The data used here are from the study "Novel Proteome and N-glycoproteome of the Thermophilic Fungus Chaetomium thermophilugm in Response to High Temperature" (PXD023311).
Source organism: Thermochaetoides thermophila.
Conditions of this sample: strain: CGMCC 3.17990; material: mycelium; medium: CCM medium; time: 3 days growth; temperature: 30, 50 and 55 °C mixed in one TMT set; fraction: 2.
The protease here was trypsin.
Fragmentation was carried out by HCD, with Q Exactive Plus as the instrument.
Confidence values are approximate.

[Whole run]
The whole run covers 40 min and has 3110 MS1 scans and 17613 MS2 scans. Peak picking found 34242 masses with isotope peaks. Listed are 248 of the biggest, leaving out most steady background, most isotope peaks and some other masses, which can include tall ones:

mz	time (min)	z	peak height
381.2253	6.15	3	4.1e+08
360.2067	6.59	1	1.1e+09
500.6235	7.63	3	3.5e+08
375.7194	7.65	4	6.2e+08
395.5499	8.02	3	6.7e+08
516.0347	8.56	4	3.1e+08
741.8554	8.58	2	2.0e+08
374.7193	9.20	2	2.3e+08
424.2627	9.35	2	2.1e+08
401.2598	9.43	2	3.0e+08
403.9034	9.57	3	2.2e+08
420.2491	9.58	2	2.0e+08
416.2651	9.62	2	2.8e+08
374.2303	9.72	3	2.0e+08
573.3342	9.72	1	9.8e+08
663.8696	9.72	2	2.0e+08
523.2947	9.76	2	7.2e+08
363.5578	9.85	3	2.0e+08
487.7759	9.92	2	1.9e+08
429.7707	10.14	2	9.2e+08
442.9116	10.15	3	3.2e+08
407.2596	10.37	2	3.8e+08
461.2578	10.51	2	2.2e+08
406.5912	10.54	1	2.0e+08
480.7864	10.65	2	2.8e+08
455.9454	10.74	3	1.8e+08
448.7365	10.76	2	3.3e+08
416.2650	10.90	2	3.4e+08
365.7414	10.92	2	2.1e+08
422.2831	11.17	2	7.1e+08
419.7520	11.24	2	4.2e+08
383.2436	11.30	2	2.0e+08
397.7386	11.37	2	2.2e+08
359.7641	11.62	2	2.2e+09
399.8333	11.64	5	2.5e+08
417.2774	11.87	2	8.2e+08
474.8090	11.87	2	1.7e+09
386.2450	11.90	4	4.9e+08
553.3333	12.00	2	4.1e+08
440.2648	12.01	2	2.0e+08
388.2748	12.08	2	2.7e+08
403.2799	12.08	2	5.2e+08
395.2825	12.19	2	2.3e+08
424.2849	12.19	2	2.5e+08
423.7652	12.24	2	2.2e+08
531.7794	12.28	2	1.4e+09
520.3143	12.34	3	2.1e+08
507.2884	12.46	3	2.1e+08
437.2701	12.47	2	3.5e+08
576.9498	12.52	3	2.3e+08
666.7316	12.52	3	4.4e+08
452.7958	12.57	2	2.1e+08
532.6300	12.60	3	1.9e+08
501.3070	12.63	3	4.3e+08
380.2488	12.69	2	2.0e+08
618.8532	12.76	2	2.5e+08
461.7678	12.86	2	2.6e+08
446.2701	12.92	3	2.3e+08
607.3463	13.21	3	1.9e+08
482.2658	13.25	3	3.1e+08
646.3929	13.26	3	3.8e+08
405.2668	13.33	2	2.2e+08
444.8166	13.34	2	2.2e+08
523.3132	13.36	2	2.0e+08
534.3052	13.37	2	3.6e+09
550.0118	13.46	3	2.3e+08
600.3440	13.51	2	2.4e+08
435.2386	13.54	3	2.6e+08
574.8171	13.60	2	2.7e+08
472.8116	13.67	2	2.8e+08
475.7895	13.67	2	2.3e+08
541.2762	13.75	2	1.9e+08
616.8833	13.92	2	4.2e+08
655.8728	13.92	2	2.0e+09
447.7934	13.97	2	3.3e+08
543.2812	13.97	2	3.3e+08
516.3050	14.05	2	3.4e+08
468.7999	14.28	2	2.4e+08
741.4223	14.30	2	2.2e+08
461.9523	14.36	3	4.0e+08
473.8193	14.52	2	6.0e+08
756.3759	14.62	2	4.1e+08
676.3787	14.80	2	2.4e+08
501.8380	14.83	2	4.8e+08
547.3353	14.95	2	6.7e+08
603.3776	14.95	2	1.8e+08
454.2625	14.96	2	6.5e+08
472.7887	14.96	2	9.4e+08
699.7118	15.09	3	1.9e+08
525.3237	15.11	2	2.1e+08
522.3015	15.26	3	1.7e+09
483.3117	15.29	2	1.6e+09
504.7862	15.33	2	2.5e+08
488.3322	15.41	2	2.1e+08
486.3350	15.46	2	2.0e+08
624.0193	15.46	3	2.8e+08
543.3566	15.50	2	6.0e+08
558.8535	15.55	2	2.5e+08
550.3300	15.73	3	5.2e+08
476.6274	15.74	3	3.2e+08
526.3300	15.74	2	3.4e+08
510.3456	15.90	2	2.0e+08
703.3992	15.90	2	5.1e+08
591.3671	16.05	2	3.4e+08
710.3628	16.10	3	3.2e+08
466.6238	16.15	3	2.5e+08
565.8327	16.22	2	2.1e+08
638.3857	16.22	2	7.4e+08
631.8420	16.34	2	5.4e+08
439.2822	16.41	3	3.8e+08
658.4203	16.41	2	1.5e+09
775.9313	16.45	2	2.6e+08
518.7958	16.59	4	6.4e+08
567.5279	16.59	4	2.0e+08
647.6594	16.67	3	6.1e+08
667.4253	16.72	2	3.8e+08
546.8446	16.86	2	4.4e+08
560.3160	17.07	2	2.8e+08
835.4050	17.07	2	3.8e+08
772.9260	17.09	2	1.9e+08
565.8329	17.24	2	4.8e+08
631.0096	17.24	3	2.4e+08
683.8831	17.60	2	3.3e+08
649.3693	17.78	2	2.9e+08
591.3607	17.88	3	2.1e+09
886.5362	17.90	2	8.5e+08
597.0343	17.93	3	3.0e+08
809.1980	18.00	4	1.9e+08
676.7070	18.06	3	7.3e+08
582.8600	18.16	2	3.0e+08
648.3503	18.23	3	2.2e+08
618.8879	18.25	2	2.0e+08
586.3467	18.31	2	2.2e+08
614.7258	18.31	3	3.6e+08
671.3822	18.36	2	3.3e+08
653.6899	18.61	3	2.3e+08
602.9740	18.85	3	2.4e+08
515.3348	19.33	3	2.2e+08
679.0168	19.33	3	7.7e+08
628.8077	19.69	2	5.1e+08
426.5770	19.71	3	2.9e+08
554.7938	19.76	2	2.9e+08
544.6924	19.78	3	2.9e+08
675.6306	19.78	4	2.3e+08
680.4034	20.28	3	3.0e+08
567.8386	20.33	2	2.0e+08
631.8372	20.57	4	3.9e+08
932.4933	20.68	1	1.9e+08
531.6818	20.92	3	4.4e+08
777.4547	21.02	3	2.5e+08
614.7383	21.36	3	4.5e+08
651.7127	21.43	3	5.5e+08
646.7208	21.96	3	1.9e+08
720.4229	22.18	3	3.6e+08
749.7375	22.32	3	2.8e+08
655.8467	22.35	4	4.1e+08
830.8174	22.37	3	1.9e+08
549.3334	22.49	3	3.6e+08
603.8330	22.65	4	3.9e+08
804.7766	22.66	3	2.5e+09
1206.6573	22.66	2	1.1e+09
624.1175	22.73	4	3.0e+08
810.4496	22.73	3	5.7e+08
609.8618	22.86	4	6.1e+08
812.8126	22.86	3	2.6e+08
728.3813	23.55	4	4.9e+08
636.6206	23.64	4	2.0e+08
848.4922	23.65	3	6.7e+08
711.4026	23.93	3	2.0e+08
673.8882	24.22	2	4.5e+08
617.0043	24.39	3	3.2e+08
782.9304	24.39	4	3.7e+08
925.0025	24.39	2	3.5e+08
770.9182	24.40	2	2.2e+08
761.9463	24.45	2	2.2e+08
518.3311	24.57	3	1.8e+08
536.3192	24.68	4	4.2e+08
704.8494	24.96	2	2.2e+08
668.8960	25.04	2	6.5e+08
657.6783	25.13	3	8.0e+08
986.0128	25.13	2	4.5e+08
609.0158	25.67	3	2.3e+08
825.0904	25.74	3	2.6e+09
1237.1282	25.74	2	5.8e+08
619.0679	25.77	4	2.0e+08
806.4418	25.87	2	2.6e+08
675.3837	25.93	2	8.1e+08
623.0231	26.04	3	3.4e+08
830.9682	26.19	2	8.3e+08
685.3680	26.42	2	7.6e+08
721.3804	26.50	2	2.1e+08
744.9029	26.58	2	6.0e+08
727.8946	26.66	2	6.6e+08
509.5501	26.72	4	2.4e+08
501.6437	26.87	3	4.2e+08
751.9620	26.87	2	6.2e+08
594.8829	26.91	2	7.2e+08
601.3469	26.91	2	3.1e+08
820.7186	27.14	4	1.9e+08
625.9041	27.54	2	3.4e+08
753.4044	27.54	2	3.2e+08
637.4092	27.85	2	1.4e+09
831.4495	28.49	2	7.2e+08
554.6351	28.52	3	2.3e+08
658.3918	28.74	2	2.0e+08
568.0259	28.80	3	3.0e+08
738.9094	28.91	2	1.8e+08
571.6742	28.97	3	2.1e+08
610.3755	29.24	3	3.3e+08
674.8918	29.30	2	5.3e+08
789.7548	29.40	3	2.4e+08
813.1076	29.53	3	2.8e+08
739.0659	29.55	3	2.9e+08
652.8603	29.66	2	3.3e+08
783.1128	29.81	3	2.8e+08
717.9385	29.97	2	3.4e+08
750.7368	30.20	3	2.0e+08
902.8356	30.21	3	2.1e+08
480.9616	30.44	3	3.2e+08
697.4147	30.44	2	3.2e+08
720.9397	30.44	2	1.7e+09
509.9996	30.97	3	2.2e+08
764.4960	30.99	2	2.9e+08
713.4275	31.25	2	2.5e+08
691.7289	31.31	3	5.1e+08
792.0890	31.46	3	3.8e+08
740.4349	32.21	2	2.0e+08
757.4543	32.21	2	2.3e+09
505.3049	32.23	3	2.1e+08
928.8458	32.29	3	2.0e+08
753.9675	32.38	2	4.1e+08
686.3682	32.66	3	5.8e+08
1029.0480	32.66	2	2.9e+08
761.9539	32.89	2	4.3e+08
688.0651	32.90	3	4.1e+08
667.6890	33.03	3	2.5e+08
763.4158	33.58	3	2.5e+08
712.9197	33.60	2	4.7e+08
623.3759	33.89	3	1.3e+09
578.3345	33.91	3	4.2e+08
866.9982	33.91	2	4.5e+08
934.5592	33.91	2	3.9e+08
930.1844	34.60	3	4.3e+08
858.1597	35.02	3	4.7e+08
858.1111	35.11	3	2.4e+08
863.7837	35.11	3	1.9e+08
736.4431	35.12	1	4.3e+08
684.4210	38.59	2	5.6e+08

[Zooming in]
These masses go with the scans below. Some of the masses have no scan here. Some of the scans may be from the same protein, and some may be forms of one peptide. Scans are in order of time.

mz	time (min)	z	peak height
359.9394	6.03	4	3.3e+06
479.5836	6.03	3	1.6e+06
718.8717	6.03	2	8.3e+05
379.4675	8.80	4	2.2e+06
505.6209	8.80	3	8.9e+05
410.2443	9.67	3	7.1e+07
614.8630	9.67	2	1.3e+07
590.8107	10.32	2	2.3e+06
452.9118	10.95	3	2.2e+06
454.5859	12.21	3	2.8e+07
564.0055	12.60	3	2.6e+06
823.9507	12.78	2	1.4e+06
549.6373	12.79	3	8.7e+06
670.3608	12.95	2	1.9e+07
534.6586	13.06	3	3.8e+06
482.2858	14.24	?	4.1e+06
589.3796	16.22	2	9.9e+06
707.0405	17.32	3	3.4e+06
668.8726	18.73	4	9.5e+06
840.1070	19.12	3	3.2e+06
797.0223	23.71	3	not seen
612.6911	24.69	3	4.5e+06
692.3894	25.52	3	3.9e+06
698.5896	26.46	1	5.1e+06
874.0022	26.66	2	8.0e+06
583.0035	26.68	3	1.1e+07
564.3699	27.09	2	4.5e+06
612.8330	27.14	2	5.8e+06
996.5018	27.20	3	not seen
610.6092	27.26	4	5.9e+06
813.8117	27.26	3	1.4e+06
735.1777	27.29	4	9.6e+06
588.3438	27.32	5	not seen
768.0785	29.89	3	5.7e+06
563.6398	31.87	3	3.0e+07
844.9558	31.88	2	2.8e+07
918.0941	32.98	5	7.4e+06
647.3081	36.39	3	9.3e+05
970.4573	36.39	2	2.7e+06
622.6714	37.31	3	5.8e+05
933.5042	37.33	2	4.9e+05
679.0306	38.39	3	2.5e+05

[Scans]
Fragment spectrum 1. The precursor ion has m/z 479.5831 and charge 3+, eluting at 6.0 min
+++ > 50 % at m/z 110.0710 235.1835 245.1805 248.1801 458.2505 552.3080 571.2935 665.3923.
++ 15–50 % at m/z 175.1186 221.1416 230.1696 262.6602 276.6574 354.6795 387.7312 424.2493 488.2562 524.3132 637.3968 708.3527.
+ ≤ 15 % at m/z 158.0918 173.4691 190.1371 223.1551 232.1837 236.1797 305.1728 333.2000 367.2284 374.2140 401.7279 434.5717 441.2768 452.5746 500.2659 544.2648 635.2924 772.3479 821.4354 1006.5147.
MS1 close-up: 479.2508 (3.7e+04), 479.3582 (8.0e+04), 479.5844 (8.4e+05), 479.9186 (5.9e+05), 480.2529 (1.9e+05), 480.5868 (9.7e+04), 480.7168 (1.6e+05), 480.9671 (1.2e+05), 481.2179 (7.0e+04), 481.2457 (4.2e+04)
Putative peptide: [TMT6plex]-HGQLHM[Oxidation]NAQR
Reliability: confident
Peak identities:
  571.2935 y5-64
  110.0710 H immonium
  552.3080 b3
  665.3923 b4
  458.2505 precursor-64^3
  708.3527 y6-64
  488.2562 y4
  175.1186 y1
  637.3968 a4
  276.6574 b3^2
  230.1696 whole tag
  524.3132 a3
  424.2493 b2
  367.2284 b1
  635.2924 y5
  401.7279 b5^2
  1006.5147 y9-64
  374.2140 y3
  772.3479 y6
  821.4354 y7-64
  158.0918 y1-17
  333.2000 b4^2

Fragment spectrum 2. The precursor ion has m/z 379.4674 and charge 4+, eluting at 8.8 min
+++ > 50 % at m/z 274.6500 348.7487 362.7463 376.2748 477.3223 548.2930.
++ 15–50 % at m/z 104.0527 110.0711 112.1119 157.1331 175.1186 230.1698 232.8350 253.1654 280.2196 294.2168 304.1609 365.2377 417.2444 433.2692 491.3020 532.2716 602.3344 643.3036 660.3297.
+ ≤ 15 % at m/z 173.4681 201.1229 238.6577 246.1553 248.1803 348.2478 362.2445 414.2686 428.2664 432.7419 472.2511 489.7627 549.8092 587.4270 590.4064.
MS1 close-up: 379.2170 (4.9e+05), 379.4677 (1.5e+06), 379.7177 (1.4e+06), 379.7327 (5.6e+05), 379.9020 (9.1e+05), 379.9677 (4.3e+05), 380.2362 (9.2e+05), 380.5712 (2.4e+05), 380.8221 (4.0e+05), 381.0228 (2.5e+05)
Putative peptide: [TMT6plex]-K[TMT6plex]HMQDLER
Reliability: confident
Peak identities:
  362.7463 b2^2
  230.1698 whole tag
  175.1186 y1
  110.0711 H immonium
  294.2168 b1^2
  532.2716 y4
  417.2444 y3
  643.3036 y5-17
  104.0527 M immonium
  304.1609 y2
  660.3297 y5
  587.4270 b1
  428.2664 b3^2
  549.8092 b5^2

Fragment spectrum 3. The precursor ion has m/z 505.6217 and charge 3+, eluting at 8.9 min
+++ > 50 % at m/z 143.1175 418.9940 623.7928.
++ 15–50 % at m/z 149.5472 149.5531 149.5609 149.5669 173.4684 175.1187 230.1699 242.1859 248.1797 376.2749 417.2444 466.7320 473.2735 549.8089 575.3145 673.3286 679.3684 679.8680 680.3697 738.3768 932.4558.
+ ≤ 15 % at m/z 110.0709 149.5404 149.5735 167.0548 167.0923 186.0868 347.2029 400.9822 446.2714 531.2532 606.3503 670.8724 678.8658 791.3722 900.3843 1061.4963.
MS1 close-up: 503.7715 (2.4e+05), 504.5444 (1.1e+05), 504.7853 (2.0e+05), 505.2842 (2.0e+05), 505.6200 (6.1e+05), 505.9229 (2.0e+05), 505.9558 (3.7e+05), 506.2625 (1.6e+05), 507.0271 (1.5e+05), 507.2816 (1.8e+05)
The same neutral mass as scan 2, at another charge and at about the same time. The peaks in common include that scan's b5^2, y1 and y3.
Putative peptide: [TMT6plex]-K[TMT6plex]HMQDLER
Reliability: fairly confident
Peak identities:
  175.1187 y1
  549.8089 b5^2
  230.1699 whole tag
  417.2444 y3
  670.8724 b7^2
  110.0709 H immonium
  791.3722 y6
  606.3503 b6^2

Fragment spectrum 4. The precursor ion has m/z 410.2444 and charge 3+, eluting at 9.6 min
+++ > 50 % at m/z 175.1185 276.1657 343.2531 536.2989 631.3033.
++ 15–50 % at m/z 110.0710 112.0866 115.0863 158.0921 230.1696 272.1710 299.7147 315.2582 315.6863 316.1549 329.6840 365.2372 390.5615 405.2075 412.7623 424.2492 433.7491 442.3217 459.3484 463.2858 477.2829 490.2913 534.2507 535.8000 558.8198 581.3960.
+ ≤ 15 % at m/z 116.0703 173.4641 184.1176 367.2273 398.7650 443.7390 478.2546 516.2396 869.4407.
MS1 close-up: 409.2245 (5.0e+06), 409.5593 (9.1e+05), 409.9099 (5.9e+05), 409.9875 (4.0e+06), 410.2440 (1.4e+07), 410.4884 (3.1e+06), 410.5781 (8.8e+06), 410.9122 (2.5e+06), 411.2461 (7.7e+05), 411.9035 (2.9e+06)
Putative peptide: [TMT6plex]-LVRPEETR
Reliability: confident
Peak identities:
  631.3033 y5
  276.1657 y2
  343.2531 b1
  175.1185 y1
  230.1696 whole tag
  442.3217 b2
  581.3960 b3-17
  299.7147 b3^2
  477.2829 b6^2
  534.2507 y4
  112.0866 R-17 immonium
  405.2075 y3
  412.7623 b5^2
  158.0921 y1-17
  316.1549 y5^2
  315.2582 a1
  869.4407 y7-17
  516.2396 y4-18
  443.7390 y7^2

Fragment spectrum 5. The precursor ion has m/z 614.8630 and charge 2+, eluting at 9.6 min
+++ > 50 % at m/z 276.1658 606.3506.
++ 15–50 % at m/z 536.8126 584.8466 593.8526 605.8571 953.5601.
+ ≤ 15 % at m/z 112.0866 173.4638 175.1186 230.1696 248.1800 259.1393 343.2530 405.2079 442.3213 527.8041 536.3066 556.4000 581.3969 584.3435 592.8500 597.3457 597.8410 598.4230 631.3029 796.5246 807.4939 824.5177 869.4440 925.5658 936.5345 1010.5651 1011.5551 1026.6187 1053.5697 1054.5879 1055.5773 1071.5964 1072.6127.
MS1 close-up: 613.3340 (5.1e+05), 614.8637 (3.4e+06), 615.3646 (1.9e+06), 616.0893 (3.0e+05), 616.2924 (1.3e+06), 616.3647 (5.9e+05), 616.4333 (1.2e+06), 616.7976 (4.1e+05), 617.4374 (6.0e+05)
The same neutral mass as scan 4, in a different charge state and at about the same time. The peaks in common include that scan's b1, b2, y1, y2, y3 and y5.
Putative peptide: [TMT6plex]-LVRPEETR
Reliability: confident
Peak identities:
  606.3506 precursor-17^2
  276.1658 y2
  953.5601 b6
  605.8571 precursor-18^2
  175.1186 y1
  925.5658 a6
  824.5177 b5
  631.3029 y5
  405.2079 y3
  598.4230 b3
  230.1696 whole tag
  936.5345 b6-17
  343.2530 b1
  581.3969 b3-17
  807.4939 b5-17
  442.3213 b2
  796.5246 a5
  112.0866 R-17 immonium
  259.1393 y2-17
  869.4440 y7-17
  527.8041 b7^2

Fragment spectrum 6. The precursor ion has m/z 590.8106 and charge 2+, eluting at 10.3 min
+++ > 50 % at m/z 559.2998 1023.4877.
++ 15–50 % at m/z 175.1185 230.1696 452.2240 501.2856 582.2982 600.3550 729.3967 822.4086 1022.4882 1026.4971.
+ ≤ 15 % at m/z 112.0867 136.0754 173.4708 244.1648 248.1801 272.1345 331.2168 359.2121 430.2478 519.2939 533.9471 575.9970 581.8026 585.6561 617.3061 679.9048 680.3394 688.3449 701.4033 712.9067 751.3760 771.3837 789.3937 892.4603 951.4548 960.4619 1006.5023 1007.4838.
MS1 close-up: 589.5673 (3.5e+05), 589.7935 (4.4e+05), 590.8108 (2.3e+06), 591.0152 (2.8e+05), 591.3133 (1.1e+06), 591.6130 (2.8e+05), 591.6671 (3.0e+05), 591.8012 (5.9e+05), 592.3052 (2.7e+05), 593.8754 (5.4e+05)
Putative peptide: [TMT6plex]-EAAVEYNR
Reliability: confident
Peak identities:
  729.3967 b5
  175.1185 y1
  822.4086 y7
  600.3550 b4
  230.1696 whole tag
  582.2982 precursor-17^2
  501.2856 b3
  452.2240 y3
  136.0754 Y immonium
  359.2121 b1
  892.4603 b6
  1006.5023 b7
  272.1345 y2-17
  430.2478 b2
  581.8026 precursor-18^2
  680.3394 y5
  751.3760 y6
  331.2168 a1
  112.0867 R-17 immonium
  701.4033 a5

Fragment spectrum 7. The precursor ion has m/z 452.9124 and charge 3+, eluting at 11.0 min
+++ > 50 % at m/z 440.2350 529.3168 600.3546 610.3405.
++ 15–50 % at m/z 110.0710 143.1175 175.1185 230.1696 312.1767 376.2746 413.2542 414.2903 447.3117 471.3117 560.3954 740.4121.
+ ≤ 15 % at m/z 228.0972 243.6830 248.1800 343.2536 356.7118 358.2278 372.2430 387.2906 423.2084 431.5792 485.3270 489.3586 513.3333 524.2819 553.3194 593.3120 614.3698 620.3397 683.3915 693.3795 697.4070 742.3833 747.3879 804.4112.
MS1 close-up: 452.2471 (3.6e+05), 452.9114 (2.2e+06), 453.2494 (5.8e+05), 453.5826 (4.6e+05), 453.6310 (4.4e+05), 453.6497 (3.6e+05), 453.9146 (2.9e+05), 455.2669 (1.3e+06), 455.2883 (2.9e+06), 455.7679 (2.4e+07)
Putative peptide: [TMT6plex]-LADAM[Oxidation]GIQHR
Reliability: confident
Peak identities:
  529.3168 b3
  600.3546 b4
  610.3405 y5
  440.2350 y3
  230.1696 whole tag
  175.1185 y1
  110.0710 H immonium
  414.2903 b2
  312.1767 y2
  740.4121 b6-64
  804.4112 b6
  431.5792 precursor-64^3
  553.3194 y4
  683.3915 b5-64
  423.2084 y3-17
  343.2536 b1
  593.3120 y5-17
  693.3795 y6-64
  747.3879 b5

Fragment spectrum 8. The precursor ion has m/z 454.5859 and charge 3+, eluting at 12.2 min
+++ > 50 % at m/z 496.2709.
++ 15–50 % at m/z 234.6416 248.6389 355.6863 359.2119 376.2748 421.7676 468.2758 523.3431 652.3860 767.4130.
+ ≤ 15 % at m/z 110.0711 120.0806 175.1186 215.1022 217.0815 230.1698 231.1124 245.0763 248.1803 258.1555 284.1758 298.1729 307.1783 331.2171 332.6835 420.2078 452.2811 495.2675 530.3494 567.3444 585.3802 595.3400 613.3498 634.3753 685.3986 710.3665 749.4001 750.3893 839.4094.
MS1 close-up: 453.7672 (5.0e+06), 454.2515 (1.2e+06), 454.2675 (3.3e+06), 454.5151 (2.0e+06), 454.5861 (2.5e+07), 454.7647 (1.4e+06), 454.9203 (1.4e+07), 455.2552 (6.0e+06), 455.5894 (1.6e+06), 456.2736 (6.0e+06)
Putative peptide: [TMT6plex]-EHVN[Deamidated]EFK[TMT6plex]
Reliability: confident
Peak identities:
  496.2709 b2
  523.3431 y2
  652.3860 y3
  359.2119 b1
  767.4130 y4
  376.2748 y1
  355.6863 b4^2
  248.6389 b2^2
  468.2758 a2
  230.1698 whole tag
  110.0711 H immonium
  595.3400 b3
  634.3753 y3-18
  120.0806 F immonium
  331.2171 a1
  217.0815 N[Deamidated]E-28 internal
  710.3665 b4
  420.2078 b5^2
  750.3893 y4-17
  245.0763 N[Deamidated]E internal
  567.3444 a3
  749.4001 y4-18
  298.1729 b3^2
  839.4094 b5
  215.1022 VN[Deamidated] internal

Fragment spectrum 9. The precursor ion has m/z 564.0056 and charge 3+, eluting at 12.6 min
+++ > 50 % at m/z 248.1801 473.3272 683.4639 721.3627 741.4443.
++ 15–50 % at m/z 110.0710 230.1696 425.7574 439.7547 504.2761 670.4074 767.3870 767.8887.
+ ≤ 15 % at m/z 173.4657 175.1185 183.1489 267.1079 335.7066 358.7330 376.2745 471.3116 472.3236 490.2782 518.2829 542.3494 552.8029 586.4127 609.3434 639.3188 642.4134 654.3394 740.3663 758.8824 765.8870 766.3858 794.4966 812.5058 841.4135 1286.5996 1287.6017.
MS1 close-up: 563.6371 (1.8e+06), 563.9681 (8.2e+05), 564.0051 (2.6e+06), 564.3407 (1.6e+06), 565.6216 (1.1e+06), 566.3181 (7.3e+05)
Putative peptide: [TMT6plex]-AVAAQAHEPIPK[TMT6plex]
Reliability: confident
Peak identities:
  473.3272 y2
  741.4443 b6
  683.4639 y4
  110.0710 H immonium
  504.2761 b8^2
  670.4074 b5
  439.7547 b7^2
  230.1696 whole tag
  542.3494 b4
  552.8029 b9^2
  471.3116 b3
  376.2745 y1
  812.5058 y5
  794.4966 y5-18
  267.1079 HE internal
  586.4127 y3
  609.3434 b10^2
  642.4134 a5

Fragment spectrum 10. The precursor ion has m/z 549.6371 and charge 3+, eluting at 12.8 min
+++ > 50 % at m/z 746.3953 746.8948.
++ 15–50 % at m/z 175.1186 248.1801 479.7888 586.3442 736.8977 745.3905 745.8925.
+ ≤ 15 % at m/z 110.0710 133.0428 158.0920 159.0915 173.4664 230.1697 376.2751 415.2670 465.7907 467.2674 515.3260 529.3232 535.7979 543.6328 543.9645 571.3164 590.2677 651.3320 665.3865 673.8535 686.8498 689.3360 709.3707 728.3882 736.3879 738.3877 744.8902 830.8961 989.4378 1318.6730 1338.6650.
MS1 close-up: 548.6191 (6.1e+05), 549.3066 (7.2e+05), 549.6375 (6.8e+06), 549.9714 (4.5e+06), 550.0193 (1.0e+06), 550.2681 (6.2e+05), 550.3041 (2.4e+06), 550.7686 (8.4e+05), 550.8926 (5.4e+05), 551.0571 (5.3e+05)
Putative peptide: [TMT6plex]-AK[TMT6plex]GNEVNWDR
Reliability: confident
Peak identities:
  736.8977 b9^2
  175.1186 y1
  586.3442 b7^2
  479.7888 b5^2
  230.1697 whole tag
  543.9645 precursor-17^3
  529.3232 b6^2
  689.3360 y5
  159.0915 W immonium
  673.8535 y9^2
  415.2670 b4^2
  543.6328 precursor-18^3
  590.2677 y4
  728.3882 b9-17^2
  158.0920 y1-17
  989.4378 y8

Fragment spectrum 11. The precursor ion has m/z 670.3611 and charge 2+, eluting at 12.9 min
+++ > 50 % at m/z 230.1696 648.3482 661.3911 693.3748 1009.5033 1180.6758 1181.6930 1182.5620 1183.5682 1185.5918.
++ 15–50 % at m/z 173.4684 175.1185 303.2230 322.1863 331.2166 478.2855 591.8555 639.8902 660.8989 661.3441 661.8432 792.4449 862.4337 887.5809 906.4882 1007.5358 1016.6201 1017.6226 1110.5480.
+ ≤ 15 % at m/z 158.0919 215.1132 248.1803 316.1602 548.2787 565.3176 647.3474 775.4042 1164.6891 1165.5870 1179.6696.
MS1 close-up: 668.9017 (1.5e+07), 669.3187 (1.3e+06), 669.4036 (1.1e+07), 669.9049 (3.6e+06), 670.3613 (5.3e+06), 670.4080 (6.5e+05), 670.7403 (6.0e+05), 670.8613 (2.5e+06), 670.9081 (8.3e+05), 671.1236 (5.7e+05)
Putative peptide: [TMT6plex]-TFSQVNTTGR
Reliability: confident
Peak identities:
  230.1696 whole tag
  693.3748 b4
  1009.5033 y9
  175.1185 y1
  792.4449 b5
  661.8432 precursor-17^2
  331.2166 b1
  906.4882 b6
  862.4337 y8
  478.2855 b2
  1007.5358 b7
  303.2230 a1
  565.3176 b3
  775.4042 y7
  316.1602 y3-17
  215.1132 y2-17
  647.3474 y6
  158.0919 y1-17
  548.2787 y5

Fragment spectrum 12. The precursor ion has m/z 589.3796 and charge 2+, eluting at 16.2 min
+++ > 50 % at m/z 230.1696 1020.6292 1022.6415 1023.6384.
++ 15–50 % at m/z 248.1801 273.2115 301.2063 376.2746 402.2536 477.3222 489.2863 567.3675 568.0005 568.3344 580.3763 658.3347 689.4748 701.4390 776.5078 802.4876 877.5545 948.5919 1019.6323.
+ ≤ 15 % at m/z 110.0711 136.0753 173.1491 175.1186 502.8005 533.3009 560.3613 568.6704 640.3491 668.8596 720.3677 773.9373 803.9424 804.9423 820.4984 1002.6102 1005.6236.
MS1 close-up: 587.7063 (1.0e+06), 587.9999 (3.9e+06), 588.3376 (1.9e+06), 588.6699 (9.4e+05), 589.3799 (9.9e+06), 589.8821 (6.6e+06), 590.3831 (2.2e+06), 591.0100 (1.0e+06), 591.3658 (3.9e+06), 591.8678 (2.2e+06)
Putative peptide: [TMT6plex]-ATSVLTK[TMT6plex]
Reliability: fairly confident
Peak identities:
  230.1696 whole tag
  877.5545 y6
  376.2746 y1
  301.2063 b1
  477.3222 y2
  701.4390 b5
  776.5078 y5
  489.2863 b3
  580.3763 precursor-18^2
  402.2536 b2
  689.4748 y4
  273.2115 a1
  802.4876 b6

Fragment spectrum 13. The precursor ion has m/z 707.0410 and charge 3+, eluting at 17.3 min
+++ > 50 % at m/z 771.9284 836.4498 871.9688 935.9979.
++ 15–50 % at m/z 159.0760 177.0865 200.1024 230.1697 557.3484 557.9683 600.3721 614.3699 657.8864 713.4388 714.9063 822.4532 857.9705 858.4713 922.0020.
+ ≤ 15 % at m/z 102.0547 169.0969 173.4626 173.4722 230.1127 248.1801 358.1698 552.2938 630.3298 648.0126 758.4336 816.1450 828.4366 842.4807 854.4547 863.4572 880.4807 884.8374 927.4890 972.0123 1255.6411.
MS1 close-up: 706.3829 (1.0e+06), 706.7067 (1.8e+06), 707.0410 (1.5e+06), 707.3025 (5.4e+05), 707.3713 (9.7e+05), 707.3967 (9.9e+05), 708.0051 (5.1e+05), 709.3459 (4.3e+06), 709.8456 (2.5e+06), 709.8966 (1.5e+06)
Putative peptide: [TMT6plex]-LVDGVEK[TMT6plex]DNNEAQASA isolated at M+1
Reliability: confident
Peak identities:
  871.9688 b12^2
  836.4498 b11^2
  935.9979 b13^2
  771.9284 b10^2
  614.3699 b4
  230.1697 whole tag
  600.3721 b7^2
  557.3484 b3
  177.0865 y2
  657.8864 b8^2
  714.9063 b9^2
  713.4388 b5
  159.0760 y2-18
  200.1024 AQ internal
  863.4572 b12-17^2
  102.0547 E immonium
  842.4807 b6
  927.4890 b13-17^2
  358.1698 y4-18
  230.1127 y3-18

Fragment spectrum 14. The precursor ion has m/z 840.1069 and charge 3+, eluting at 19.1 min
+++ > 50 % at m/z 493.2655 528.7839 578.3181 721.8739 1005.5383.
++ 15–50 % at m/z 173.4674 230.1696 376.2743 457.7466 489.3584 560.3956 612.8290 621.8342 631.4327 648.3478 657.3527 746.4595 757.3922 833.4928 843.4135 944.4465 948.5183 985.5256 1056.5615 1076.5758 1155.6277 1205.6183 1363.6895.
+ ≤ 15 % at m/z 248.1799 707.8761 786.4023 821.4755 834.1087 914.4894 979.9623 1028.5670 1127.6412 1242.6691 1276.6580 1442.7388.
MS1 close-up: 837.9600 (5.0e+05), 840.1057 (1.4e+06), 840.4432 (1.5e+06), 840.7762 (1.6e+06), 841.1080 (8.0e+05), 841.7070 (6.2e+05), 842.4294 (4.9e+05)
Putative peptide: [TMT6plex]-RGEEAAAAAVSAEAGDSDAALK[TMT6plex]
Reliability: confident
Peak identities:
  528.7839 b9^2
  1005.5383 y8
  721.8739 b13^2
  578.3181 b10^2
  493.2655 b8^2
  376.2743 y1
  1076.5758 y9
  1056.5615 b9
  621.8342 b11^2
  612.8290 b11-18^2
  560.3956 y3
  489.3584 y2
  833.4928 y6
  631.4327 y4
  648.3478 b12-18^2
  1205.6183 y10
  843.4135 b16^2
  757.3922 b14^2
  1363.6895 y12
  944.4465 b18^2
  1155.6277 b10
  948.5183 y7
  657.3527 b12^2
  746.4595 y5
  457.7466 b7^2
  230.1696 whole tag
  985.5256 b8
  1276.6580 y11
  979.9623 b19^2
  1127.6412 a10
  914.4894 b7
  1442.7388 b13
  1242.6691 b11
  1028.5670 a9
  834.1087 precursor-18^3

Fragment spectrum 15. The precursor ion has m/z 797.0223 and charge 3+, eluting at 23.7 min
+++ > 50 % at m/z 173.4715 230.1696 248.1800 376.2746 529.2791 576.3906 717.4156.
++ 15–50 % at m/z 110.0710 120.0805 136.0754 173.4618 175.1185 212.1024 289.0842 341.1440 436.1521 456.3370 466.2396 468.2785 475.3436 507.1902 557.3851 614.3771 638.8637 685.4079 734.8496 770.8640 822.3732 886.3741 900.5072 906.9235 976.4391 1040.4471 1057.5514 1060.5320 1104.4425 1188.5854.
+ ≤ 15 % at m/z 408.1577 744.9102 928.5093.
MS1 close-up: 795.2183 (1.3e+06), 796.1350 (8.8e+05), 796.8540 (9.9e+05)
Putative peptide: [Acetyl]-MDFAASGQAC[Carbamidomethyl]FTC[Carbamidomethyl]GQTTHK[TMT6plex]
Reliability: fairly confident
Peak identities:
  376.2746 y1
  230.1696 whole tag
  110.0710 H immonium
  120.0805 F immonium
  436.1521 b3
  734.8496 y10^2
  289.0842 b2
  507.1902 b4
  1060.5320 y7
  614.3771 y3
  900.5072 y6
  408.1577 a3

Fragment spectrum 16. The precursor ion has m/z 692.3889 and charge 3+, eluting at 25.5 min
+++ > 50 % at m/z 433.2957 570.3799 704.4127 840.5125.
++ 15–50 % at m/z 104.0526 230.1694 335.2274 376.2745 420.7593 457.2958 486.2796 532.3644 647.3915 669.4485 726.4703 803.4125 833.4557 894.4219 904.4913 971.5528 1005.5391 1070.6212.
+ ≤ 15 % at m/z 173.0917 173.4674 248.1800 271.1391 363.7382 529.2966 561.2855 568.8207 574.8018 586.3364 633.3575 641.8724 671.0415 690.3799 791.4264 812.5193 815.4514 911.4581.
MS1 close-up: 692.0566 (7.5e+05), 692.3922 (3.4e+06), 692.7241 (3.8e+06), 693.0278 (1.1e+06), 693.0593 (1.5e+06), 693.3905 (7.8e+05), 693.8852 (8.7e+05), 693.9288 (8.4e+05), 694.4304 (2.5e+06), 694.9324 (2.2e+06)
Putative peptide: [TMT6plex]-GAVIVGNMVTAEGDVGK[TMT6plex]
Reliability: confident
Peak identities:
  840.5125 b7
  433.2957 y2
  704.4127 y5
  570.3799 b4
  971.5528 b8
  1005.5391 y8
  669.4485 b5
  833.4557 y6
  532.3644 y3
  726.4703 b6
  376.2745 y1
  904.4913 y7
  1070.6212 b9
  647.3915 y4
  457.2958 b3
  230.1694 whole tag
  104.0526 M immonium
  271.1391 VGN internal
  173.0917 TA internal
  812.5193 a7
  815.4514 y6-18

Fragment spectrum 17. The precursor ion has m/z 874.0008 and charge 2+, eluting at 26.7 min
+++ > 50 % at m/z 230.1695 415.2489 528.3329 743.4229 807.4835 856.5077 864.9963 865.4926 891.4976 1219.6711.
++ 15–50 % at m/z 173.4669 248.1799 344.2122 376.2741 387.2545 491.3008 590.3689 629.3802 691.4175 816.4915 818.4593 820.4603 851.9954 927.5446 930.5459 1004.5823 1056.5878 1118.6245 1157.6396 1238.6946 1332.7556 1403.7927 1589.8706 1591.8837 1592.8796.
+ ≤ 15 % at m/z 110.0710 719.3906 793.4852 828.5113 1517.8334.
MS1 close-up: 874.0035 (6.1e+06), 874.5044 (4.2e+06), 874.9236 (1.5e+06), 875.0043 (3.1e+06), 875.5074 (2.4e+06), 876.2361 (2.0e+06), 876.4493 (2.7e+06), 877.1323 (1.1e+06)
Putative peptide: [TMT6plex]-NALTNLAETVK[TMT6plex]D
Reliability: confident
Peak identities:
  865.4926 precursor-17^2
  230.1695 whole tag
  528.3329 b3
  807.4835 b11^2
  415.2489 b2
  856.5077 b6
  891.4976 y6
  1219.6711 y9
  864.9963 precursor-18^2
  743.4229 b5
  491.3008 y2
  691.4175 y4
  344.2122 b1
  927.5446 b7
  1056.5878 b8
  1118.6245 y8
  629.3802 b4
  820.4603 y5
  1004.5823 y7
  387.2545 a2
  590.3689 y3
  1157.6396 b9
  1332.7556 y10
  1403.7927 y11
  1238.6946 b10-18
  828.5113 a6

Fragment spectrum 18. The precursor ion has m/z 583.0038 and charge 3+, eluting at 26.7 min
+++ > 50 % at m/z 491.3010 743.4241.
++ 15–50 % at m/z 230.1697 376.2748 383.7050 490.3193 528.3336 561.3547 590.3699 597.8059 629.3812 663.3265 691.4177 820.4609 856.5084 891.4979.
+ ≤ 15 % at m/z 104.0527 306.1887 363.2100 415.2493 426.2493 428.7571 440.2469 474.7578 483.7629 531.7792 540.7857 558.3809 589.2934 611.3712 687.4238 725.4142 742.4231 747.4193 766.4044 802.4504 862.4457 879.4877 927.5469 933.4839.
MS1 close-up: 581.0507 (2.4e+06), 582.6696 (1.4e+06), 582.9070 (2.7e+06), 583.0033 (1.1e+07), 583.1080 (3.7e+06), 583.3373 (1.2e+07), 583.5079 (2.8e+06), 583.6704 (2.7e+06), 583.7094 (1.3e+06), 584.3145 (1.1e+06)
The same neutral mass as scan 17, at another charge and at about the same time. Recurring here: that scan's b5, b6, b7, y2, y3, y4, y5 and y6.
Putative peptide: [TMT6plex]-NALTNLAETVK[TMT6plex]D
Reliability: confident
Peak identities:
  743.4241 b5
  491.3010 y2
  691.4177 y4
  820.4609 y5
  528.3336 b3
  230.1697 whole tag
  590.3699 y3
  856.5084 b6
  891.4979 y6
  629.3812 b4
  415.2493 b2
  611.3712 b4-18
  802.4504 y5-18
  927.5469 b7
  725.4142 b5-18
  558.3809 TVK[TMT6plex] internal
  687.4238 ETVK[TMT6plex] internal

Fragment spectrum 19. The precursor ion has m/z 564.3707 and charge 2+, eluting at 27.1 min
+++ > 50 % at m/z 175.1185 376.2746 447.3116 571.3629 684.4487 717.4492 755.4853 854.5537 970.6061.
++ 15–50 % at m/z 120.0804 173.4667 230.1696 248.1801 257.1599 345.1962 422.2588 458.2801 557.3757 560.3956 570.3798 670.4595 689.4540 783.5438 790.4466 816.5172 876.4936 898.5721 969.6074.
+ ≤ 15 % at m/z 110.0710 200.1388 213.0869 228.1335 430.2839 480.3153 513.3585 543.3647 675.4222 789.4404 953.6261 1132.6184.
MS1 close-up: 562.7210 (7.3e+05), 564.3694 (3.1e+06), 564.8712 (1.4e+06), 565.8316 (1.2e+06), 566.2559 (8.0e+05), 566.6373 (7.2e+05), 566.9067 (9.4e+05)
Putative peptide: [TMT6plex]-DLIIAVVR
Reliability: confident
Peak identities:
  755.4853 b5
  175.1185 y1
  684.4487 b4
  571.3629 b3
  854.5537 b6
  230.1696 whole tag
  783.5438 y7
  345.1962 b1
  458.2801 b2
  257.1599 y2-17
  670.4595 y6
  557.3757 y5
  953.6261 b7
  430.2839 a2
  543.3647 a3

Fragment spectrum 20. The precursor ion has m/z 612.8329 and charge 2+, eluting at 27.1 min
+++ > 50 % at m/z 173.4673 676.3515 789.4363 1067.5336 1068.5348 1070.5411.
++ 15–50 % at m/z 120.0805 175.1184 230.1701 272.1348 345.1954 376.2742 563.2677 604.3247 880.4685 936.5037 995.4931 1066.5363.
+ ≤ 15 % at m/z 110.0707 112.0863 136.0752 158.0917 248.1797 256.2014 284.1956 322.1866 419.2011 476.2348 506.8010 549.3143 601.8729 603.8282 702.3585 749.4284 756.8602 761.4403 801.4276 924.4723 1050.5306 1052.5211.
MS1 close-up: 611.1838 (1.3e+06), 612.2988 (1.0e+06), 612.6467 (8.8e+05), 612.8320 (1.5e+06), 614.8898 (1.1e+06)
Putative peptide: [TMT6plex]-DMSILFNR
Reliability: confident
Peak identities:
  789.4363 b5
  676.3515 b4
  880.4685 y7
  175.1184 y1
  230.1701 whole tag
  563.2677 b3
  120.0805 F immonium
  604.3247 precursor-17^2
  936.5037 b6
  345.1954 b1
  272.1348 y2-17
  749.4284 y6
  603.8282 precursor-18^2
  419.2011 y3-17
  476.2348 b2
  158.0917 y1-17
  549.3143 y4
  112.0863 R-17 immonium
  761.4403 a5

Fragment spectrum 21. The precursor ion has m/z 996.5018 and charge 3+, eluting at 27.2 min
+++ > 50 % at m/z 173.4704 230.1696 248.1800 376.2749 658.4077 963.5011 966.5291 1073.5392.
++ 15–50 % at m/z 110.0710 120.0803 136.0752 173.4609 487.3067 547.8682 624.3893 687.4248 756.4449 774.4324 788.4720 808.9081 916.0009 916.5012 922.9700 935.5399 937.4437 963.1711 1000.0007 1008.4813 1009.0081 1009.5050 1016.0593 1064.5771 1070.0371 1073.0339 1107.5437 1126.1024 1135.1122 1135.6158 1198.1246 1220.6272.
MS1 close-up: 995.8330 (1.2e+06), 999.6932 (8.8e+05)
Putative peptide: unknown

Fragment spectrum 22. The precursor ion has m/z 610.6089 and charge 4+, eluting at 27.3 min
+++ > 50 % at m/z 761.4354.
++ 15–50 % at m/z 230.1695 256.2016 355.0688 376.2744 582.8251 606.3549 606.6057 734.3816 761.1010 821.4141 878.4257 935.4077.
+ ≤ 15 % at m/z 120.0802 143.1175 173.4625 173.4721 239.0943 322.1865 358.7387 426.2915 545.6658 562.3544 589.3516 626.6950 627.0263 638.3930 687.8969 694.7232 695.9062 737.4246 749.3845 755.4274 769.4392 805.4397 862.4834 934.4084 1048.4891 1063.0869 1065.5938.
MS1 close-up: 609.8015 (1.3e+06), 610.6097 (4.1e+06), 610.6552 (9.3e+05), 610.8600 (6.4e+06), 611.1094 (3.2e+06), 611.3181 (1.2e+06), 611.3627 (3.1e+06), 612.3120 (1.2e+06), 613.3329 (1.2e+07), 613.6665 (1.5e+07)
Putative peptide: [TMT6plex]-K[TMT6plex]EWFDK[TMT6plex]INEWK[TMT6plex]
Reliability: confident
Peak identities:
  582.8251 b5^2
  606.3549 precursor-17^4
  606.6057 precursor-17^4+i
  230.1695 whole tag
  376.2744 y1
  638.3930 y6^2
  627.0263 b9^3+i
  805.4397 y4
  562.3544 y2
  358.7387 b2^2
  769.4392 y8^2
  862.4834 y9^2
  626.6950 b9^3
  695.9062 y7^2
  545.6658 b7^3
  120.0802 F immonium

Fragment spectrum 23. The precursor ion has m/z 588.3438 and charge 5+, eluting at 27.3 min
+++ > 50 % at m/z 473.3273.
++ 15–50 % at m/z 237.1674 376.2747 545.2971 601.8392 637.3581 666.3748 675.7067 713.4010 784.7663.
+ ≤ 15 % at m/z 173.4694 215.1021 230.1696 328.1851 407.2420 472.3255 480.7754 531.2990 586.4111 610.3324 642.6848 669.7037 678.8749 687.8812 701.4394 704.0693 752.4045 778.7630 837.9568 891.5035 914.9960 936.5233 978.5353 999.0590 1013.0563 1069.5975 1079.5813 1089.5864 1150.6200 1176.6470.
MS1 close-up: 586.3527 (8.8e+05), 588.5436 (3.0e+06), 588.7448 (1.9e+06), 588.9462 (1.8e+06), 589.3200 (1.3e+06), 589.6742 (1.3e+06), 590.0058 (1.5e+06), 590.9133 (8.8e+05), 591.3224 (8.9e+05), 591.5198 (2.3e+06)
Putative peptide: [TMT6plex]-RINEAFEIATSGRPGPVLVDLPK[TMT6plex]
Reliability: confident
Peak identities:
  473.3273 y2
  545.2971 b7^2
  675.7067 b17^3
  784.7663 b20^3
  237.1674 y2^2
  376.2747 y1
  713.4010 b18^3
  601.8392 b8^2
  637.3581 b9^2
  610.3324 b15^3
  1013.0563 b17^2
  701.4394 y4
  1089.5864 b7
  586.4111 y3
  230.1696 whole tag
  480.7754 b6^2
  1176.6470 b20^2
  914.9960 b15^2
  1069.5975 b18^2
  837.9568 b13^2
  642.6848 b16^3
  687.8812 b10^2
  328.1851 LVD internal
  407.2420 b5^2
  678.8749 b10-18^2
  215.1021 VD internal

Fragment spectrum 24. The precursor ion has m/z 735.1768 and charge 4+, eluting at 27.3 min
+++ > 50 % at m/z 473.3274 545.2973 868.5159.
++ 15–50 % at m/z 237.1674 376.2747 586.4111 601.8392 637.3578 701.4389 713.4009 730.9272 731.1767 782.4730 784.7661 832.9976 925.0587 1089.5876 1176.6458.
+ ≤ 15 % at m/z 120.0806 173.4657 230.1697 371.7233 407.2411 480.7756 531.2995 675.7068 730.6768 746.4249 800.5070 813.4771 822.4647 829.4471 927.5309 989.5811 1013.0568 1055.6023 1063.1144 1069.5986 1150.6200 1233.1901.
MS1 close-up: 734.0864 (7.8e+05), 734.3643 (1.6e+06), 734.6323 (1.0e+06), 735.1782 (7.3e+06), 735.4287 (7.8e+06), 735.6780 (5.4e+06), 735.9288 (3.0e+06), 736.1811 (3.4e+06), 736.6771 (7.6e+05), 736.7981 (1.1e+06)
Same neutral mass as scan 23, at another charge and at about the same time. Shared peaks include that scan's b18^3, b20^2, b20^3, y1, y2, y2^2, y3 and y4.
Putative peptide: [TMT6plex]-RINEAFEIATSGRPGPVLVDLPK[TMT6plex]
Reliability: confident
Peak identities:
  473.3274 y2
  545.2973 b7^2
  868.5159 y15^2
  1176.6458 b20^2
  832.9976 y14^2
  784.7661 b20^3
  601.8392 b8^2
  586.4111 y3
  701.4389 y4
  925.0587 y16^2
  637.3578 b9^2
  1089.5876 b7
  730.9272 precursor-17^4
  376.2747 y1
  713.4009 b18^3
  731.1767 precursor-17^4+i
  782.4730 y13^2
  237.1674 y2^2
  1069.5986 b18^2
  230.1697 whole tag
  480.7756 b6^2
  730.6768 precursor-18^4
  989.5811 y17^2
  800.5070 y5
  746.4249 b19^3
  1013.0568 b17^2
  829.4471 b13-17^2
  120.0806 F immonium
  371.7233 b4^2
  407.2411 b5^2
  813.4771 b5
  822.4647 b21^3
  1233.1901 b21^2
  675.7068 b17^3
  1063.1144 y18^2

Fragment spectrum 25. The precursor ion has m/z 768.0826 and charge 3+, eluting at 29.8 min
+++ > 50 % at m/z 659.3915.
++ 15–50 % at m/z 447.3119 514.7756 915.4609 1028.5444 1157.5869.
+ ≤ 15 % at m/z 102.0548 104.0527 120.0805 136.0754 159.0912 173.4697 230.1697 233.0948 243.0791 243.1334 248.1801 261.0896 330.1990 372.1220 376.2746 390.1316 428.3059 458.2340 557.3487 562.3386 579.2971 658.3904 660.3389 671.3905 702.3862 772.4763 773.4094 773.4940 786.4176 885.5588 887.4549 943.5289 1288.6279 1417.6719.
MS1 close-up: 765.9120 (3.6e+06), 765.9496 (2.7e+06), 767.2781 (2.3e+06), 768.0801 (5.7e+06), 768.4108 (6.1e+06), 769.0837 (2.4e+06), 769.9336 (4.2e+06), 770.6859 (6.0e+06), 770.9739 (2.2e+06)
Putative peptide: [TMT6plex]-VVENDELEMEIIPN[Deamidated]AK[TMT6plex]
Reliability: confident
Peak identities:
  659.3915 y4
  915.4609 b6
  1157.5869 b8
  447.3119 y2
  1028.5444 b7
  786.4176 b5
  772.4763 y5
  261.0896 EM internal
  562.3386 y3
  330.1990 y4^2
  376.2746 y1
  230.1697 whole tag
  243.1334 EL internal
  1417.6719 b10
  104.0527 M immonium
  428.3059 b2
  885.5588 y6
  557.3487 b3
  671.3905 b4
  1288.6279 b9
  243.0791 EM-18 internal
  233.0948 EM-28 internal
  390.1316 EME internal
  102.0548 E immonium
  372.1220 EME-18 internal

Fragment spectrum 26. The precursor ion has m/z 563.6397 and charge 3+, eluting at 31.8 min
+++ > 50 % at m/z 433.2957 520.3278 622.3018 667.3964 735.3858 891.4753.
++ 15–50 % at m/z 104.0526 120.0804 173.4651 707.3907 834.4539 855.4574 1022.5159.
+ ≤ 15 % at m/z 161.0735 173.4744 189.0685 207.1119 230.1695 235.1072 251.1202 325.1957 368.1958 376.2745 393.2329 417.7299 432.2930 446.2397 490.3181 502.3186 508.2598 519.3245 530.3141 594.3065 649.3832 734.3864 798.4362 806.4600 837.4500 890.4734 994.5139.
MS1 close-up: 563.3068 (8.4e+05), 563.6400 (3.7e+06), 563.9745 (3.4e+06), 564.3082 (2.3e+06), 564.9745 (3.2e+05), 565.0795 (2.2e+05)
Putative peptide: [TMT6plex]-YDNLVGMFSGK[TMT6plex]
Reliability: confident
Peak identities:
  520.3278 y3
  891.4753 b6
  735.3858 b4
  433.2957 y2
  622.3018 b3
  667.3964 y4
  120.0804 F immonium
  855.4574 y6
  1022.5159 b7
  834.4539 b5
  707.3907 a4
  104.0526 M immonium
  376.2745 y1
  230.1695 whole tag
  508.2598 b2
  994.5139 a7
  235.1072 FS internal
  798.4362 y5
  806.4600 a5
  207.1119 FS-28 internal
  649.3832 y4-18
  189.0685 GM internal
  161.0735 GM-28 internal
  837.4500 y6-18
  325.1957 y4-18^2
  594.3065 a3
  393.2329 b1
  502.3186 y3-18

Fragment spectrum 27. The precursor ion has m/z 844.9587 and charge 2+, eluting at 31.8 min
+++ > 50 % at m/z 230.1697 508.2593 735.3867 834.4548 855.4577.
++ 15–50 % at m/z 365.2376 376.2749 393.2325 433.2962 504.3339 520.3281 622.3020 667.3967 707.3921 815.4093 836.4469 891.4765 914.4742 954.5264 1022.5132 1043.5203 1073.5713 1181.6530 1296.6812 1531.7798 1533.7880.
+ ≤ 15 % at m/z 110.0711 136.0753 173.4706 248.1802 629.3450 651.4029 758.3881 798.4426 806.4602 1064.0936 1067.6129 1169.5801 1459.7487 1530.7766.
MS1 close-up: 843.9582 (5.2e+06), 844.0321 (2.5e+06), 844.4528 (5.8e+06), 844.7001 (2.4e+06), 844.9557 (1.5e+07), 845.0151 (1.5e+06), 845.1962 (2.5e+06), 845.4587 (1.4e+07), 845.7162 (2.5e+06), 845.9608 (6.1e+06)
The same neutral mass as scan 26, at another charge and at about the same time. Recurring here: scan 26's b6, b7, y1, y2, y3, y4, y5 and y6.
Putative peptide: [TMT6plex]-YDNLVGMFSGK[TMT6plex]
Reliability: confident
Peak identities:
  855.4577 y6
  230.1697 whole tag
  508.2593 b2
  735.3867 b4
  834.4548 b5
  954.5264 y7
  836.4469 precursor-17^2
  433.2962 y2
  622.3020 b3
  667.3967 y4
  1181.6530 y9
  520.3281 y3
  891.4765 b6
  707.3921 a4
  376.2749 y1
  1022.5132 b7
  1296.6812 y10
  365.2376 a1
  393.2325 b1
  1067.6129 y8
  798.4426 y5
  1169.5801 b8
  806.4602 a5
  136.0753 Y immonium

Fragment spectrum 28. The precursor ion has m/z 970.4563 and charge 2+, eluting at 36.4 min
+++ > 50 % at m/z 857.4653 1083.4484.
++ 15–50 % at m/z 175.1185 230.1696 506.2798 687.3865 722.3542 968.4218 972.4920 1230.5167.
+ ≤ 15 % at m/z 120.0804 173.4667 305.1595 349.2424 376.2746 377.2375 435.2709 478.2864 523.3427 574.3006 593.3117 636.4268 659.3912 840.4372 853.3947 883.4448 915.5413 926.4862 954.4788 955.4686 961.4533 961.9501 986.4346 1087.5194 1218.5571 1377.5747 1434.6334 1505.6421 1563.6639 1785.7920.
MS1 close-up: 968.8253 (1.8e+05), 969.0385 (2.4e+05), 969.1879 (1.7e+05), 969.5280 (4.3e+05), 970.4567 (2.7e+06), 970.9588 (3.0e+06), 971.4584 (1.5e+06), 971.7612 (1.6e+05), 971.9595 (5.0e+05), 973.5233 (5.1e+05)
Putative peptide: [TMT6plex]-FESEMDN[Deamidated]FFQLFR
Reliability: confident
Peak identities:
  857.4653 y6
  1083.4484 b7
  972.4920 y7
  968.4218 b6
  230.1696 whole tag
  506.2798 b2
  722.3542 b4
  1230.5167 b8
  175.1185 y1
  377.2375 b1
  120.0804 F immonium
  961.9501 precursor-17^2
  1434.6334 y11
  853.3947 b5
  1218.5571 y9
  349.2424 a1
  955.4686 y7-17
  1377.5747 b9
  305.1595 y2-17
  593.3117 b3
  961.4533 precursor-18^2
  1087.5194 y8
  1505.6421 b10
  1563.6639 y12
  478.2864 a2
  840.4372 y6-17
  435.2709 y3

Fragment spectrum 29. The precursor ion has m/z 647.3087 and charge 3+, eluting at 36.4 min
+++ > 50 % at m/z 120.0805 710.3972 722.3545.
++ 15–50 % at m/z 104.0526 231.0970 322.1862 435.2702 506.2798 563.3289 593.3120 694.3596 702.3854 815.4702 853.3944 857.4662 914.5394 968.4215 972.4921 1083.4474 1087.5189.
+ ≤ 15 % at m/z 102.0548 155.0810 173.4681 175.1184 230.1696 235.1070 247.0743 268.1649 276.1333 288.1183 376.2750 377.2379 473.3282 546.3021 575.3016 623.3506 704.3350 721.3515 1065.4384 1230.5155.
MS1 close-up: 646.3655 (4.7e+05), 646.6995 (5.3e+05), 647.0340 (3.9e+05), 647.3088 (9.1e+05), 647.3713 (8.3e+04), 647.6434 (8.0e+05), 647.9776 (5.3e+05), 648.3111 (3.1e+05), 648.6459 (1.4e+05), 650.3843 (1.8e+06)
The same neutral mass as scan 28, in a different charge state and at about the same time. Recurring here: that scan's b6, b7, b8, y1, y3, y6, y7 and y8.
Putative peptide: [TMT6plex]-FESEMDN[Deamidated]FFQLFR
Reliability: confident
Peak identities:
  722.3545 b4
  710.3972 y5
  120.0805 F immonium
  972.4921 y7
  968.4215 b6
  1083.4474 b7
  563.3289 y4
  857.4662 y6
  1087.5189 y8
  694.3596 a4
  593.3120 b3
  506.2798 b2
  435.2702 y3
  104.0526 M immonium
  853.3944 b5
  322.1862 y2
  175.1184 y1
  575.3016 b3-18
  276.1333 FQ internal
  1230.5155 b8
  230.1696 whole tag
  546.3021 y4-17
  377.2379 b1
  1065.4384 b7-18
  102.0548 E immonium
  247.0743 MD internal

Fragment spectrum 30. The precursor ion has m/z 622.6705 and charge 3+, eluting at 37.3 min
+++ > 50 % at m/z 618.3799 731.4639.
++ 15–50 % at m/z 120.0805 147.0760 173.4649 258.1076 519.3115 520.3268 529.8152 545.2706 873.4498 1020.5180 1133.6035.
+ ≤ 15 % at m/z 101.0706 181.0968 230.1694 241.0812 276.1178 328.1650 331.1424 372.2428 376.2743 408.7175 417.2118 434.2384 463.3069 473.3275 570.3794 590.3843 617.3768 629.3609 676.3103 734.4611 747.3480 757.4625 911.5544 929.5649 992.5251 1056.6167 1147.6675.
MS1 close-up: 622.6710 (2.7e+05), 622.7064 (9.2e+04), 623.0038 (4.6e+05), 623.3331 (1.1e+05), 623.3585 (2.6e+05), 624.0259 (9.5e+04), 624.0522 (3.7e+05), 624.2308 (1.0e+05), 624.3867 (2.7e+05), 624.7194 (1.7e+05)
Putative peptide: [TMT6plex]-AAFVLPTFAQMALEQ
Reliability: confident
Peak identities:
  731.4639 b5
  618.3799 b4
  120.0805 F immonium
  147.0760 y1
  519.3115 b3
  258.1076 y2-18
  545.2706 PTFAQ internal
  911.5544 b7-18
  929.5649 b7
  372.2428 b2
  590.3843 a4
  230.1694 whole tag
  101.0706 Q immonium
  417.2118 PTFA internal
  276.1178 y2
  331.1424 AQM internal
  1147.6675 b9
  676.3103 PTFAQM internal
Probably co-isolated: [TMT6plex]-AVETEGGFLLTGSK[TMT6plex] (3+, m/z 623.02): y1 376.2743, y2 463.3069, y3 520.3268, y5 734.4611, b7 873.4498, b8 1020.5180, b9 1133.6035

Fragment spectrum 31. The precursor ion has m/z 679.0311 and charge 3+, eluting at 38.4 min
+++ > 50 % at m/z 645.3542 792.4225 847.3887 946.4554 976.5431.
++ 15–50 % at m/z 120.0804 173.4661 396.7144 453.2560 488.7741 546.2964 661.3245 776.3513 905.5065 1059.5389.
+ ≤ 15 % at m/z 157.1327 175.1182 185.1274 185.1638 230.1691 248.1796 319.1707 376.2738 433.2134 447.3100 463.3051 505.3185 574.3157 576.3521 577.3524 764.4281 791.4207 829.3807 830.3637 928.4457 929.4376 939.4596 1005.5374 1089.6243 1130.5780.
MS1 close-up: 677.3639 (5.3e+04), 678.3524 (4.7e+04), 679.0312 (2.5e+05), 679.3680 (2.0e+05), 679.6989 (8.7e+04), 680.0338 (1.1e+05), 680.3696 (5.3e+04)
Putative peptide: [TMT6plex]-SWAAFLAIVADDLNSGR
Reliability: confident
Peak identities:
  792.4225 b5
  847.3887 y8
  976.5431 b7
  946.4554 y9
  645.3542 b4
  776.3513 y7
  120.0804 F immonium
  905.5065 b6
  546.2964 y5
  1059.5389 y10
  661.3245 y6
  1130.5780 y11
  1089.6243 b8
  574.3157 b3
  230.1691 whole tag
  433.2134 y4
  764.4281 a5
  830.3637 y8-17
  175.1182 y1
  185.1274 LA internal
  929.4376 y9-17
  157.1327 LA-28 internal
  928.4457 y9-18
  319.1707 y3
  829.3807 y8-18

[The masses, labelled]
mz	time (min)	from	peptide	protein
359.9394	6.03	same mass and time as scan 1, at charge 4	[TMT6plex]-HGQLHM[Oxidation]NAQR	UTP--glucose-1-phosphate uridylyltransferase (G0SBJ0)
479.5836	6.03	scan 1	[TMT6plex]-HGQLHM[Oxidation]NAQR	UTP--glucose-1-phosphate uridylyltransferase (G0SBJ0)
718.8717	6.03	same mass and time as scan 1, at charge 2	[TMT6plex]-HGQLHM[Oxidation]NAQR	UTP--glucose-1-phosphate uridylyltransferase (G0SBJ0)
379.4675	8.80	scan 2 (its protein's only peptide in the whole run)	[TMT6plex]-K[TMT6plex]HMQDLER	Calponin-homology (CH) domain-containing protein (G0RY14) (rests on one peptide)
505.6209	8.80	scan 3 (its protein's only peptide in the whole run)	[TMT6plex]-K[TMT6plex]HMQDLER	Calponin-homology (CH) domain-containing protein (G0RY14) (rests on one peptide)
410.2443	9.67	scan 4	[TMT6plex]-LVRPEETR	Acetolactate synthase (G0S4K5)
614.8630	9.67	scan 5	[TMT6plex]-LVRPEETR	Acetolactate synthase (G0S4K5)
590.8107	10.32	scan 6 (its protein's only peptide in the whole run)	[TMT6plex]-EAAVEYNR	DUF3835 domain-containing protein (G0SF46) (rests on one peptide)
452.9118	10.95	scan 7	[TMT6plex]-LADAM[Oxidation]GIQHR	Acetolactate synthase (G0S4K5)
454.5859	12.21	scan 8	[TMT6plex]-EHVN[Deamidated]EFK[TMT6plex]	UTP--glucose-1-phosphate uridylyltransferase (G0SBJ0)
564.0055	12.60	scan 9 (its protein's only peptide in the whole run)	[TMT6plex]-AVAAQAHEPIPK[TMT6plex]	G protein beta subunit-like protein (G0S6L1) (rests on one peptide)
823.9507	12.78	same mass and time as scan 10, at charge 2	[TMT6plex]-AK[TMT6plex]GNEVNWDR	UTP--glucose-1-phosphate uridylyltransferase (G0SBJ0)
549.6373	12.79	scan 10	[TMT6plex]-AK[TMT6plex]GNEVNWDR	UTP--glucose-1-phosphate uridylyltransferase (G0SBJ0)
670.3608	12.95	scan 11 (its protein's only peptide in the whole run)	[TMT6plex]-TFSQVNTTGR	Putative mitochondrial fusion protein (G0S5P5) (rests on one peptide)
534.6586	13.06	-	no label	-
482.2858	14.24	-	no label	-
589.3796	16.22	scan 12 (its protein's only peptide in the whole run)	[TMT6plex]-ATSVLTK[TMT6plex]	EKC/KEOPS complex subunit BUD32 (G0SD98) (rests on one peptide)
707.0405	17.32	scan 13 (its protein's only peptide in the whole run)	[TMT6plex]-LVDGVEK[TMT6plex]DNNEAQASA isolated at M+1	Histidine--tRNA ligase, mitochondrial (G0SCM8) (rests on one peptide)
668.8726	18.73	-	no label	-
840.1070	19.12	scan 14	[TMT6plex]-RGEEAAAAAVSAEAGDSDAALK[TMT6plex]	RNA polymerase II holoenzyme cyclin-like subunit (G0SBU3)
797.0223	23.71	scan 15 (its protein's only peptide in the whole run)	[Acetyl]-MDFAASGQAC[Carbamidomethyl]FTC[Carbamidomethyl]GQTTHK[TMT6plex]	DNA-binding protein hexbp-like protein (G0SEG0) (rests on one peptide)
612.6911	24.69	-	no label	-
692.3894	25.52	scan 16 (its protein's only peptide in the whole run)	[TMT6plex]-GAVIVGNMVTAEGDVGK[TMT6plex]	UNC-45/Cro1/She4 central domain-containing protein (G0RXV7) (rests on one peptide)
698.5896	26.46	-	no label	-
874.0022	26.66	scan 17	[TMT6plex]-NALTNLAETVK[TMT6plex]D	UTP--glucose-1-phosphate uridylyltransferase (G0SBJ0)
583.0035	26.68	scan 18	[TMT6plex]-NALTNLAETVK[TMT6plex]D	UTP--glucose-1-phosphate uridylyltransferase (G0SBJ0)
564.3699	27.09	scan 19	[TMT6plex]-DLIIAVVR	RNA polymerase II holoenzyme cyclin-like subunit (G0SBU3)
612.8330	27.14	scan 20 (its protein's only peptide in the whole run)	[TMT6plex]-DMSILFNR	NADH-ubiquinone oxidoreductase chain 2 (G1DJ98) (rests on one peptide)
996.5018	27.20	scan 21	no label	-
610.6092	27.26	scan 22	[TMT6plex]-K[TMT6plex]EWFDK[TMT6plex]INEWK[TMT6plex]	Acetolactate synthase (G0S4K5)
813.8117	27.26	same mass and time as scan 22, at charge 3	[TMT6plex]-K[TMT6plex]EWFDK[TMT6plex]INEWK[TMT6plex]	Acetolactate synthase (G0S4K5)
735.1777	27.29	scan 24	[TMT6plex]-RINEAFEIATSGRPGPVLVDLPK[TMT6plex]	Acetolactate synthase (G0S4K5)
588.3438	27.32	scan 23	[TMT6plex]-RINEAFEIATSGRPGPVLVDLPK[TMT6plex]	Acetolactate synthase (G0S4K5)
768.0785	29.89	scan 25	[TMT6plex]-VVENDELEMEIIPN[Deamidated]AK[TMT6plex]	UTP--glucose-1-phosphate uridylyltransferase (G0SBJ0)
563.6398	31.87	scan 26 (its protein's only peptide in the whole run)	[TMT6plex]-YDNLVGMFSGK[TMT6plex]	Histidine--tRNA ligase, mitochondrial (G0SCM8) (rests on one peptide)
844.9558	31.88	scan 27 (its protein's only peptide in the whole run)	[TMT6plex]-YDNLVGMFSGK[TMT6plex]	Histidine--tRNA ligase, mitochondrial (G0SCM8) (rests on one peptide)
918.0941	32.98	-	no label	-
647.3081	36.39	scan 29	[TMT6plex]-FESEMDN[Deamidated]FFQLFR	UTP--glucose-1-phosphate uridylyltransferase (G0SBJ0)
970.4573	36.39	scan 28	[TMT6plex]-FESEMDN[Deamidated]FFQLFR	UTP--glucose-1-phosphate uridylyltransferase (G0SBJ0)
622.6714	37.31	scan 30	[TMT6plex]-AAFVLPTFAQMALEQ	Spermidine synthase-like protein (G0SE62)
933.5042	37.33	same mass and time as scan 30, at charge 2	[TMT6plex]-AAFVLPTFAQMALEQ	Spermidine synthase-like protein (G0SE62)
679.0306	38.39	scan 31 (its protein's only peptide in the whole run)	[TMT6plex]-SWAAFLAIVADDLNSGR	Putative 1,3-beta-glucan protein (G0SE02) (rests on one peptide)

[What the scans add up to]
- Scans 1, 8, 10, 17, 18, 25, 28 and 29: 6 peptides of UTP--glucose-1-phosphate uridylyltransferase (CTHT_0053750, G0SBJ0, Chaetomium thermophilum). These scans cover residues 131-142, 149-161, 168-177, 402-408, 431-446 and 508-517 of its 602 residues.
- Scans 4, 5, 7, 22, 23 and 24: 4 peptides of Acetolactate synthase (CTHT_0031330, G0S4K5, Chaetomium thermophilum). These scans cover residues 232-254, 452-462, 616-625 and 627-634 of its 696 residues.
- Scans 13, 26 and 27: 2 peptides of Histidine--tRNA ligase, mitochondrial (CTHT_0057790, G0SCM8, Chaetomium thermophilum). These scans cover residues 341-351 and 505-520 of its 520 residues.
- Scans 14 and 19: 2 peptides of RNA polymerase II holoenzyme cyclin-like subunit (CTHT_0054800, G0SBU3, Chaetomium thermophilum). These scans cover residues 227-234 and 462-483 of its 543 residues.